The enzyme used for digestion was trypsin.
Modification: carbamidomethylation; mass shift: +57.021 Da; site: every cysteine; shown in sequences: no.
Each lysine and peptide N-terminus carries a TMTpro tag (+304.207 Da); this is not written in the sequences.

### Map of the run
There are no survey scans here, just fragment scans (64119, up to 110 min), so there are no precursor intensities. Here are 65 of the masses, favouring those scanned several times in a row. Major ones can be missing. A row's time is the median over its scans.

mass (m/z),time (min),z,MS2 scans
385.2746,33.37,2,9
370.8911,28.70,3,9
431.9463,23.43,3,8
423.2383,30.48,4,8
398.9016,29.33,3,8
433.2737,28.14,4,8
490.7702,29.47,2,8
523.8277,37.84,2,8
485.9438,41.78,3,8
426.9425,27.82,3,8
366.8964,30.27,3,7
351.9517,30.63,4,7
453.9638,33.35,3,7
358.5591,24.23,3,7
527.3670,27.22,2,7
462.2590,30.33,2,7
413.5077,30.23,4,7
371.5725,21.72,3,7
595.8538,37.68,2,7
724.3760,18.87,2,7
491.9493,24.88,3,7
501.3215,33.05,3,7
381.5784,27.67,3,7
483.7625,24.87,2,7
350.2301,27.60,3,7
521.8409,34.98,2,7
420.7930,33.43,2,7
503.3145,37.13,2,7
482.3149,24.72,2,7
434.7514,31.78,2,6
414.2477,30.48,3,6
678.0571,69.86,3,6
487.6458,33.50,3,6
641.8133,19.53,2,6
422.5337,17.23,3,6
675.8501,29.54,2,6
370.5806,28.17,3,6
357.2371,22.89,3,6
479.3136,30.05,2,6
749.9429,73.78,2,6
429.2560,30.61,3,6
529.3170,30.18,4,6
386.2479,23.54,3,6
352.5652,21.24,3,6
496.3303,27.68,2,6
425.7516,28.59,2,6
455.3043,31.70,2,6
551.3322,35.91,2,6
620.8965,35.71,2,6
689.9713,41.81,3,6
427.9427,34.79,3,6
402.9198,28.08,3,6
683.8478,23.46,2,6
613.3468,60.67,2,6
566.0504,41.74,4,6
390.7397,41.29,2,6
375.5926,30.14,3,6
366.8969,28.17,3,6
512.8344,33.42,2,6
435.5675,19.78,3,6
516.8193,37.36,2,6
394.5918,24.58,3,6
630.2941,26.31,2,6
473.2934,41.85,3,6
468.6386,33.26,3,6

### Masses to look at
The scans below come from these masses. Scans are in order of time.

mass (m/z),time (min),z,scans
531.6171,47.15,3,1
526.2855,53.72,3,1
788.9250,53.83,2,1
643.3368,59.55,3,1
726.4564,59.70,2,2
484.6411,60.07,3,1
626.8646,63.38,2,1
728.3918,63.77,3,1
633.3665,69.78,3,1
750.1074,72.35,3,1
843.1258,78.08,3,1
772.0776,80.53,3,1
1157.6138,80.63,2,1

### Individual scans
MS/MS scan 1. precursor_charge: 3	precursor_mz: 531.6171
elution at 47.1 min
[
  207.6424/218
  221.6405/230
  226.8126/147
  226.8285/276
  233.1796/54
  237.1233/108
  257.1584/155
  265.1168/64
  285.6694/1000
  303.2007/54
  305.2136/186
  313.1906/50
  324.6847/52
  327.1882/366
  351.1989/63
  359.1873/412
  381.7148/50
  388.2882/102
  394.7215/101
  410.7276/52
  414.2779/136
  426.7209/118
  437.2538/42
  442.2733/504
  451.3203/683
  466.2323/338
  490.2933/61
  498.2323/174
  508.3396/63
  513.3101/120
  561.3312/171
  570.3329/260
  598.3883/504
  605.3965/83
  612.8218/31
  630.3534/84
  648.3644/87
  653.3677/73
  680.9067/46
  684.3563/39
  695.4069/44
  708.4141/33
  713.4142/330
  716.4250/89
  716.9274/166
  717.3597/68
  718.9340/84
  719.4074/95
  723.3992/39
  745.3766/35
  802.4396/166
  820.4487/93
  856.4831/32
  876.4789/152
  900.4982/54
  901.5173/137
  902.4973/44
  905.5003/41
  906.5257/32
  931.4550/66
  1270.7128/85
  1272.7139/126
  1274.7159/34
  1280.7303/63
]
Fragment assignments: 221.6405 = b1++; 257.1584 = b2++; 285.6694 = b3++; 305.2136 = intact tag; 359.1873 = b4++; 414.2779 = a1; 442.2733 = b1; 451.3203 = y1; 498.2323 = b6++; 513.3101 = b2; 570.3329 = b3; 598.3883 = y2; 653.3677 = b4-CH4SO; 695.4069 = y3-H2O; 713.4142 = y3; 876.4789 = y4; 931.4550 = b6-CH4SO
Best candidate: HAGM(+15.99)YDFK
Match confidence: near certain, 99%

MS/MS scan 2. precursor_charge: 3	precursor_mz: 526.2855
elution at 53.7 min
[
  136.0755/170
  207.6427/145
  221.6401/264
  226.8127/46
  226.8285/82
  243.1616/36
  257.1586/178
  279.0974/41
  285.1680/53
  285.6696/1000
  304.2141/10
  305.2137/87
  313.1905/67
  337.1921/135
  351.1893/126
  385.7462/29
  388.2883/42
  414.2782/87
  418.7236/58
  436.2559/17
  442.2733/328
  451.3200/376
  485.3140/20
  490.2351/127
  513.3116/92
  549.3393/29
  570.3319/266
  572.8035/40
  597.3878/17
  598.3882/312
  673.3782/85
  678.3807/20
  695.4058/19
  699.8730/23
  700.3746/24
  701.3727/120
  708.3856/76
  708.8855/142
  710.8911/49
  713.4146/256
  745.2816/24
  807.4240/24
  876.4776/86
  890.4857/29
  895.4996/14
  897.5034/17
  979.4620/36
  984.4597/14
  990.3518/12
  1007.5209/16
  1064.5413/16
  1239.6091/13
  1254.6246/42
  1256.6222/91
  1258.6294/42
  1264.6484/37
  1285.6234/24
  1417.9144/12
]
Compared with scan 1, the neutral mass is about 15.99 Da lighter. Shared peaks include that scan's b2, b2++, b3, b3++, y1, y2, y3 and y4. Moved by the same mass, divided by the ion's charge: that scan's b4++ to 351.1893, b6++ to 490.2351.
Fragment assignments: 136.0755 = imm(Y); 221.6401 = b1++; 257.1586 = b2++; 279.0974 = int(YD); 285.6696 = b3++; 305.2137 = intact tag; 351.1893 = b4++; 414.2782 = a1; 442.2733 = b1; 451.3200 = y1; 485.3140 = a2; 490.2351 = b6++; 513.3116 = b2; 570.3319 = b3; 598.3882 = y2; 673.3782 = a4; 695.4058 = y3-H2O; 701.3727 = b4; 713.4146 = y3; 876.4776 = y4; 979.4620 = b6; 1007.5209 = y5; 1064.5413 = y6
Best candidate: HAGMYDFK
Match confidence: near certain, 99%

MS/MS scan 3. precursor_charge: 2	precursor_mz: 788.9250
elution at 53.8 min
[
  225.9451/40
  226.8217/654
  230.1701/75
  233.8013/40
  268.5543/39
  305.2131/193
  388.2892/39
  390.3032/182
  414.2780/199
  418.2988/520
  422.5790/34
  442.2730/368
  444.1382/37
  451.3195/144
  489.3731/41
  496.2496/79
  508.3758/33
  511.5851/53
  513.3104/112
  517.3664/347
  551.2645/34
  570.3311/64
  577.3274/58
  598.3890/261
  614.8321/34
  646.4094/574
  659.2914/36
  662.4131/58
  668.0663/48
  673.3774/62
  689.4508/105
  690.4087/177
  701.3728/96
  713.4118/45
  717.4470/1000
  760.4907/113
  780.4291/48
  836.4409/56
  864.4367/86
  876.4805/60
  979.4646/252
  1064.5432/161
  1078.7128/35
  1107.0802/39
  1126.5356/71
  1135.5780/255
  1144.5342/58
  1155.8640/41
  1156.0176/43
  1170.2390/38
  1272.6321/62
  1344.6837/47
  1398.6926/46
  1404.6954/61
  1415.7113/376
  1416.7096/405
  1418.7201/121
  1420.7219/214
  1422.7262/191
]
Same neutral mass as scan 2, at another charge and at about the same time. Recurring here: that scan's b3, b4, b6, y1, y2, y3, y4 and y6.
Fragment assignments: 305.2131 = intact tag; 414.2780 = a1; 442.2730 = b1; 451.3195 = y1; 513.3104 = b2; 570.3311 = b3; 598.3890 = y2; 673.3774 = a4; 701.3728 = b4; 713.4118 = y3; 836.4409 = a5; 864.4367 = b5; 876.4805 = y4; 979.4646 = b6; 1064.5432 = y6; 1126.5356 = b7; 1135.5780 = y7
Best candidate: HAGMYDFK
Match confidence: near certain, 99%

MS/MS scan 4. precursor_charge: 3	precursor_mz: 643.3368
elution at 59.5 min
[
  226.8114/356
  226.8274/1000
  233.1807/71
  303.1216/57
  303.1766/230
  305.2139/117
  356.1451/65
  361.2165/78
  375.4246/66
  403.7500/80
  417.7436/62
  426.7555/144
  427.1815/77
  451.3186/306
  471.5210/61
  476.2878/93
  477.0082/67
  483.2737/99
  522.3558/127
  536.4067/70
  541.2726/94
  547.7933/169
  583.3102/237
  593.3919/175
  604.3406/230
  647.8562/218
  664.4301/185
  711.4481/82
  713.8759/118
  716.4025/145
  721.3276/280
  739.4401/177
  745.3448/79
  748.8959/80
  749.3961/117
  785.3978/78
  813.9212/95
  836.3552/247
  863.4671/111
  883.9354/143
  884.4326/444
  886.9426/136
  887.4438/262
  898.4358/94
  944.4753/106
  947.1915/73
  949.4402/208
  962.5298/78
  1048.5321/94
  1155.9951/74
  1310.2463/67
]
Fragment assignments: 303.1766 = y2; 305.2139 = intact tag; 604.3406 = b8++; 647.8562 = b9++; 716.4025 = b4-NH3; 721.3276 = y6; 748.8959 = b11++; 749.3961 = b11++ 13C; 836.3552 = y7; 863.4671 = b5-NH3; 949.4402 = y8; 962.5298 = b6-NH3
Best candidate: RTGNFVIDSMAEQR
Match confidence: very likely, 90%

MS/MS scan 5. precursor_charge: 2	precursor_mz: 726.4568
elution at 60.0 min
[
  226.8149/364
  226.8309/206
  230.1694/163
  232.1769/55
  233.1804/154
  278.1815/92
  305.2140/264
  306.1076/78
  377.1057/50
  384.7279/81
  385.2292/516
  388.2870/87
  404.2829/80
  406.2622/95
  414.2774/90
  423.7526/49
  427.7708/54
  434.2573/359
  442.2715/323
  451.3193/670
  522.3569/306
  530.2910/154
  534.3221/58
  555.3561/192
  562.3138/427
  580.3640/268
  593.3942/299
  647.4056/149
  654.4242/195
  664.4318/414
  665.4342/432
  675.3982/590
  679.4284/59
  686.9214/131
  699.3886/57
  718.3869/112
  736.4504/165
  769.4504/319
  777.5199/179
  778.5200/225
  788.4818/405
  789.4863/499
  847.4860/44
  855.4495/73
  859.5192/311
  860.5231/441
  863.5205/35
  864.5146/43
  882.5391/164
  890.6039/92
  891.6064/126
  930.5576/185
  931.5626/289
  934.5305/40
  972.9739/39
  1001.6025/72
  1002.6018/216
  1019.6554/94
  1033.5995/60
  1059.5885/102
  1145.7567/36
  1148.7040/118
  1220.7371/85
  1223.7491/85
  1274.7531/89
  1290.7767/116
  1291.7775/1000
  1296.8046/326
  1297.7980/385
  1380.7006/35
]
Fragment assignments: 305.2140 = intact tag; 406.2622 = a1; 434.2573 = b1; 451.3193 = y1; 522.3569 = y2; 534.3221 = a2; 562.3138 = b2; 593.3942 = y3; 647.4056 = a3; 664.4318 = y4; 675.3982 = b3; 777.5199 = y5; 788.4818 = b4; 859.5192 = b5; 890.6039 = y6; 930.5576 = b6; 1001.6025 = b7
Best candidate: EQLIAAAK
Match confidence: near certain, 99%

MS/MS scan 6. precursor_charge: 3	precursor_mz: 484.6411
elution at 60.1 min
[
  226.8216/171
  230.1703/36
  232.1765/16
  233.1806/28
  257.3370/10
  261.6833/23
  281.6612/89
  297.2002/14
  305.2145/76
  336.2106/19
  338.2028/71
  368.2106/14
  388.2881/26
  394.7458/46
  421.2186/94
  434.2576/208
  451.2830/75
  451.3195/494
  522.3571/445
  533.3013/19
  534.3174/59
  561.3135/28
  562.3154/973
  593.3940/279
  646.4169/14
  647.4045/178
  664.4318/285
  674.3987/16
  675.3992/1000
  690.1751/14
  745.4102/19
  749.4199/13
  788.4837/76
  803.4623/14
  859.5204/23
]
Same neutral mass as scan 5, in a different charge state and at about the same time. Recurring here: that scan's b2, b3, b4, b5, y1, y2, y3 and y4.
Fragment assignments: 261.6833 = y2++; 297.2002 = y3++; 305.2145 = intact tag; 434.2576 = b1; 451.3195 = y1; 522.3571 = y2; 534.3174 = a2; 562.3154 = b2; 593.3940 = y3; 646.4169 = y4-H2O; 647.4045 = a3; 664.4318 = y4; 675.3992 = b3; 788.4837 = b4; 859.5204 = b5
Best candidate: EQLIAAAK
Match confidence: near certain, 99%

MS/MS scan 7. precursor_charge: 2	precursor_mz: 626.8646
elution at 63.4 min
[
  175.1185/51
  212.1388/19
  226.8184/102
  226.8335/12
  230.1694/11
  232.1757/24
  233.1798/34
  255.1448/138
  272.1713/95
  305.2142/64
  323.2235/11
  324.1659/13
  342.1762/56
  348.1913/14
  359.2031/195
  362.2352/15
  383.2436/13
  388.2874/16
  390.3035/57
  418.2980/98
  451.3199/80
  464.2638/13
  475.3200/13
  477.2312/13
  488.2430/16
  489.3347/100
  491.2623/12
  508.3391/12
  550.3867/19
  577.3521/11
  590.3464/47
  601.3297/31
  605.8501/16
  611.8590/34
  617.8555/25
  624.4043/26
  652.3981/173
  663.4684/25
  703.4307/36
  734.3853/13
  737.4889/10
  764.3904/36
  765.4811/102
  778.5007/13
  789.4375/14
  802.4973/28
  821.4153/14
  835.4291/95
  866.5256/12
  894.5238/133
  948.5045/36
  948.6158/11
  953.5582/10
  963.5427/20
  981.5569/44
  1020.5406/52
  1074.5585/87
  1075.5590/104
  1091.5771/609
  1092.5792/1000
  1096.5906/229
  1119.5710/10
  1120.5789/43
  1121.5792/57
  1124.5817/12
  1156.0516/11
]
Fragment assignments: 175.1185 = y1; 255.1448 = y2-NH3; 272.1713 = y2; 305.2142 = intact tag; 342.1762 = y3-NH3; 348.1913 = int(AYL); 359.2031 = y3; 390.3035 = a1; 418.2980 = b1; 477.2312 = int(AYLE); 488.2430 = y4; 489.3347 = b2; 601.3297 = y5; 617.8555 = prec-H2O++; 624.4043 = a3; 652.3981 = b3; 737.4889 = a4; 764.3904 = y6; 765.4811 = b4; 835.4291 = y7; 866.5256 = a5; 894.5238 = b5; 953.5582 = a6; 963.5427 = b6-H2O; 981.5569 = b6
Best candidate: LAYLESPR
Match confidence: near certain, 99%

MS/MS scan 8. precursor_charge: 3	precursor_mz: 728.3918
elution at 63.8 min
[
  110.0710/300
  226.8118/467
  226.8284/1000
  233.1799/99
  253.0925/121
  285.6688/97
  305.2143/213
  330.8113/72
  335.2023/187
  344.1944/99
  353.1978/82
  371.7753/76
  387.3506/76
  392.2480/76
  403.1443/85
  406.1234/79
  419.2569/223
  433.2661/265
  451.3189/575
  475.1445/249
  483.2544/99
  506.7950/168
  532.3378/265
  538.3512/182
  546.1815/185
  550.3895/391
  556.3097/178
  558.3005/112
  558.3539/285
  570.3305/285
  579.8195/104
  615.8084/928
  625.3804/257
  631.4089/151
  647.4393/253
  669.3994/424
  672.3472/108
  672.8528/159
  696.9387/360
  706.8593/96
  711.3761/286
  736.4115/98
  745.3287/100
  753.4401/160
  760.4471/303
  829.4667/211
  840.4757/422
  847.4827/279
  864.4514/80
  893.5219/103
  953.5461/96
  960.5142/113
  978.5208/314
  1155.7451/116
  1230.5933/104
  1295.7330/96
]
Fragment assignments: 110.0710 = imm(H); 253.0925 = int(HD); 305.2143 = intact tag; 419.2569 = b1; 451.3189 = y1; 532.3378 = b2; 538.3512 = y2; 558.3005 = b7++; 615.8084 = b8++; 625.3804 = y3; 631.4089 = b3; 672.3472 = b9++; 672.8528 = b9++ 13C; 706.8593 = b10-H2O++; 736.4115 = y4-NH3; 753.4401 = y4; 760.4471 = b4; 829.4667 = b5-H2O; 840.4757 = y5; 847.4827 = b5; 953.5461 = y6; 960.5142 = b6-H2O; 978.5208 = b6; 1230.5933 = b8
Best candidate: NLVESMHDISQSSK
Match confidence: near certain, 99%

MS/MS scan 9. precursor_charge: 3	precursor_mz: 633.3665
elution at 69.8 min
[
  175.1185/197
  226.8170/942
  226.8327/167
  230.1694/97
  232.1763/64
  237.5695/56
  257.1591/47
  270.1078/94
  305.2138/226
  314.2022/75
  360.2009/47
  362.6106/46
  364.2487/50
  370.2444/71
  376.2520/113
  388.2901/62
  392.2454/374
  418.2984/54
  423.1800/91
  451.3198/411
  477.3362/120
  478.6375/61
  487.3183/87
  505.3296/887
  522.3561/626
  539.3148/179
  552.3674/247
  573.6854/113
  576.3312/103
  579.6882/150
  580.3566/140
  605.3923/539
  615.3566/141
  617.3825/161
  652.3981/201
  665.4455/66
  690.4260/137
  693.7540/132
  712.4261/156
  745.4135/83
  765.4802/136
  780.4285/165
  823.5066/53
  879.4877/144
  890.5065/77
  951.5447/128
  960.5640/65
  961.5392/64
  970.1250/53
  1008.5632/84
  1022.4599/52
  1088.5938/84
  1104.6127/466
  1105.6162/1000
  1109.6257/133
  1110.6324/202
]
Fragment assignments: 270.1078 = int(GPD); 305.2138 = intact tag; 376.2520 = b1; 451.3198 = y1; 505.3296 = y2-NH3; 522.3561 = y2; 539.3148 = b2; 652.3981 = b3; 765.4802 = b4; 951.5447 = b6; 1008.5632 = b7; 1105.6162 = b8
Best candidate: AYILGEGPDGVAK
Match confidence: near certain, 99%
Probable co-eluting peptide: AAEFGVLVR (2+), giving 175.1185 = y1; 576.3312 = b3; 690.4260 = y6; 879.4877 = b6; 890.5065 = y8

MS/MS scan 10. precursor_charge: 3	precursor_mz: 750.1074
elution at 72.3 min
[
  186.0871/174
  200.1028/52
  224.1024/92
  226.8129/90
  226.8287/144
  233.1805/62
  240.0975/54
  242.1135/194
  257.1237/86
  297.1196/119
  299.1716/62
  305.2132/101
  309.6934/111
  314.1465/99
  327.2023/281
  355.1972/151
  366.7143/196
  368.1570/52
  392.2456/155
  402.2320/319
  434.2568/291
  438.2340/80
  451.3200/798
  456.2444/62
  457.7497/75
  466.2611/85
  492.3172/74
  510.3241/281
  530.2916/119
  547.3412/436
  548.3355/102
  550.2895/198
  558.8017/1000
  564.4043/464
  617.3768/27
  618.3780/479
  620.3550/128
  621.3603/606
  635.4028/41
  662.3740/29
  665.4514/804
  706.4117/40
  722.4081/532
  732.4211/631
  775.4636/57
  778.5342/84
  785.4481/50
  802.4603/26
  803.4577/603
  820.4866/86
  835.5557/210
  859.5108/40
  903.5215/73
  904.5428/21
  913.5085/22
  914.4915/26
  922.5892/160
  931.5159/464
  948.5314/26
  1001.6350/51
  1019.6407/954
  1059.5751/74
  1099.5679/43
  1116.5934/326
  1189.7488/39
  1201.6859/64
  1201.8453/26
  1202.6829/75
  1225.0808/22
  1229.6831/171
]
Fragment assignments: 186.0871 = int(AN); 200.1028 = int(AQ); 224.1024 = int(PSG-H2O); 242.1135 = int(PSG); 257.1237 = int(QQ); 299.1716 = int(IAN); 305.2132 = intact tag; 314.1465 = int(NAQ); 355.1972 = int(GLPS); 434.2568 = b1; 451.3200 = y1; 456.2444 = int(PSGIT); 510.3241 = y7++; 547.3412 = b2; 564.4043 = y2; 618.3780 = b3; 665.4514 = y3; 732.4211 = b4; 775.4636 = a5; 778.5342 = y4; 785.4481 = b5-H2O; 803.4577 = b5; 835.5557 = y5; 903.5215 = a6; 913.5085 = b6-H2O; 914.4915 = b6-NH3; 922.5892 = y6; 931.5159 = b6; 1001.6350 = y7-H2O; 1019.6407 = y7; 1059.5751 = b7; 1099.5679 = b8-NH3; 1116.5934 = b8; 1189.7488 = y9; 1201.6859 = a9; 1202.6829 = a9 13C; 1229.6831 = b9
Best candidate: EIANAQQGLPSGITLK
Match confidence: near certain, 99%

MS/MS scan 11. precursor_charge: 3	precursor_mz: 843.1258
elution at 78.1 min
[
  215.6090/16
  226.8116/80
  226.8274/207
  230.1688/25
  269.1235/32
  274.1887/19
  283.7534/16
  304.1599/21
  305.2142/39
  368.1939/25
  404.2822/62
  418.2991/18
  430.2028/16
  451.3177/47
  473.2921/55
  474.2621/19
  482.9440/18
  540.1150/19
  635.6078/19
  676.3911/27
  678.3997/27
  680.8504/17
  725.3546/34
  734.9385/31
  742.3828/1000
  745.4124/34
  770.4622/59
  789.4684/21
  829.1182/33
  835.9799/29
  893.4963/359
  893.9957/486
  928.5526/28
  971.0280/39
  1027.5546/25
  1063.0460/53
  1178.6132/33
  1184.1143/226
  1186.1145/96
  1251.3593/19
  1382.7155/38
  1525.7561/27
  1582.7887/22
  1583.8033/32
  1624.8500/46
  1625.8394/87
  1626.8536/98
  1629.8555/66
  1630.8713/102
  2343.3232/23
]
Fragment assignments: 269.1235 = int(PGN); 304.1599 = y2; 305.2142 = intact tag; 368.1939 = int(PGNV); 404.2822 = b1; 473.2921 = b7++; 474.2621 = y4; 676.3911 = b5; 678.3997 = b11++; 725.3546 = y7-NH3; 734.9385 = b12++; 742.3828 = y7; 770.4622 = b13++; 789.4684 = b6; 835.9799 = b14++; 893.4963 = b15++; 893.9957 = b15++ 13C; 928.5526 = b7-NH3; 1027.5546 = b18++; 1582.7887 = y15; 1583.8033 = y15 13C
Best candidate: VGGGTLRPEALLAMDPGNVAER
Match confidence: near certain, 99%

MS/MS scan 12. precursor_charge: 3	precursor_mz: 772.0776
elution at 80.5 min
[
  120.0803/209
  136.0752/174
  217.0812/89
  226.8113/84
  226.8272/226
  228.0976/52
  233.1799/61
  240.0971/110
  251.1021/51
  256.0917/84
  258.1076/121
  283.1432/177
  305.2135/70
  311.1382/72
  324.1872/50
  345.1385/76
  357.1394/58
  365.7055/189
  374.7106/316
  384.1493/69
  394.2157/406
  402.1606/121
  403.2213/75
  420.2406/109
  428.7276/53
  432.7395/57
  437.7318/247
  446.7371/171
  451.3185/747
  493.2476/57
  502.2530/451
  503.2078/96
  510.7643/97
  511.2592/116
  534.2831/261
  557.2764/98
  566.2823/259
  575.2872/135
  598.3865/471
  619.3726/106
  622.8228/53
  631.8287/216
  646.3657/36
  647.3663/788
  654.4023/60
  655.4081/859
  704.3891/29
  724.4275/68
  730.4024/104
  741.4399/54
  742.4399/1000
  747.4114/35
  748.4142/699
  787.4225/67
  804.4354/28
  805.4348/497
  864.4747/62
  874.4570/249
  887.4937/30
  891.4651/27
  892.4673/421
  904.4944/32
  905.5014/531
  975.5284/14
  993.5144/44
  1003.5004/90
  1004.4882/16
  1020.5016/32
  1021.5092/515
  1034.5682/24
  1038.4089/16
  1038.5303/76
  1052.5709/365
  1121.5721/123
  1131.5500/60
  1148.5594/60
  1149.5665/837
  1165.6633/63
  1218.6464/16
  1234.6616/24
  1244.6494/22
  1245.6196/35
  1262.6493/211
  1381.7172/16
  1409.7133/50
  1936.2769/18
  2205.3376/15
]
Fragment assignments: 120.0803 = imm(F); 136.0752 = imm(Y); 217.0812 = int(SE); 240.0971 = int(EQ-H2O); 251.1021 = int(YS); 258.1076 = int(EQ); 283.1432 = int(FY-CO); 305.2135 = intact tag; 311.1382 = int(FY); 345.1385 = int(SEQ); 402.1606 = int(GSEQ); 420.2406 = b1; 451.3185 = y1; 534.2831 = b2; 598.3865 = y2; 619.3726 = a3; 647.3663 = b3; 655.4081 = y3; 724.4275 = y4-H2O; 730.4024 = b4-H2O; 742.4399 = y4; 748.4142 = b4; 787.4225 = b5-H2O; 805.4348 = b5; 864.4747 = a6; 874.4570 = b6-H2O; 887.4937 = y5-H2O; 892.4673 = b6; 905.5014 = y5; 993.5144 = a7; 1003.5004 = b7-H2O; 1004.4882 = b7-NH3; 1021.5092 = b7; 1034.5682 = y6-H2O; 1052.5709 = y6; 1121.5721 = a8; 1131.5500 = b8-H2O; 1149.5665 = b8; 1165.6633 = y7; 1234.6616 = a9; 1244.6494 = b9-H2O; 1245.6196 = b9-NH3; 1262.6493 = b9; 1381.7172 = a10; 1409.7133 = b10
Best candidate: DNLTGSEQIFYSGFK
Match confidence: near certain, 99%

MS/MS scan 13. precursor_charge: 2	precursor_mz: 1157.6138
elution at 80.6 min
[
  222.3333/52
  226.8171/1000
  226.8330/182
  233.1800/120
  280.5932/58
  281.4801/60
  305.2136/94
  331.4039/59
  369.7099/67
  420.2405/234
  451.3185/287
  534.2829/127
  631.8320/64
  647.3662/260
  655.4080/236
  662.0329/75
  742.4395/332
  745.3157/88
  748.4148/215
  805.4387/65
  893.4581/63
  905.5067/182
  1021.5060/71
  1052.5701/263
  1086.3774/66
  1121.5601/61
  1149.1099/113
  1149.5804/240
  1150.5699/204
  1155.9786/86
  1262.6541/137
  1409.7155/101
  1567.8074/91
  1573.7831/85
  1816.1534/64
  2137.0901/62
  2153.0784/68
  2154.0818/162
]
The same neutral mass as scan 12, in a different charge state and at about the same time. The peaks in common include that scan's b7, b9, b10, y1, y3, y4, y5 and y6.
Fragment assignments: 305.2136 = intact tag; 420.2405 = b1; 451.3185 = y1; 534.2829 = b2; 647.3662 = b3; 655.4080 = y3; 742.4395 = y4; 748.4148 = b4; 805.4387 = b5; 905.5067 = y5; 1021.5060 = b7; 1052.5701 = y6; 1262.6541 = b9; 1409.7155 = b10
Best candidate: DNLTGSEQIFYSGFK
Match confidence: near certain, 99%

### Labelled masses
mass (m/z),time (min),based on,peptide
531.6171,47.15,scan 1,HAGM(+15.99)YDFK
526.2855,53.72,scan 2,HAGMYDFK
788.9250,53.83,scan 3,HAGMYDFK
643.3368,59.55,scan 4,RTGNFVIDSMAEQR
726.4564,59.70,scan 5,EQLIAAAK
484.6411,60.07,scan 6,EQLIAAAK
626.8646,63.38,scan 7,LAYLESPR
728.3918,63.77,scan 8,NLVESMHDISQSSK
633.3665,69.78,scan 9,AYILGEGPDGVAK
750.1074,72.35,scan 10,EIANAQQGLPSGITLK
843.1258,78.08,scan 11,VGGGTLRPEALLAMDPGNVAER
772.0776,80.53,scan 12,DNLTGSEQIFYSGFK
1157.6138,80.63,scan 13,DNLTGSEQIFYSGFK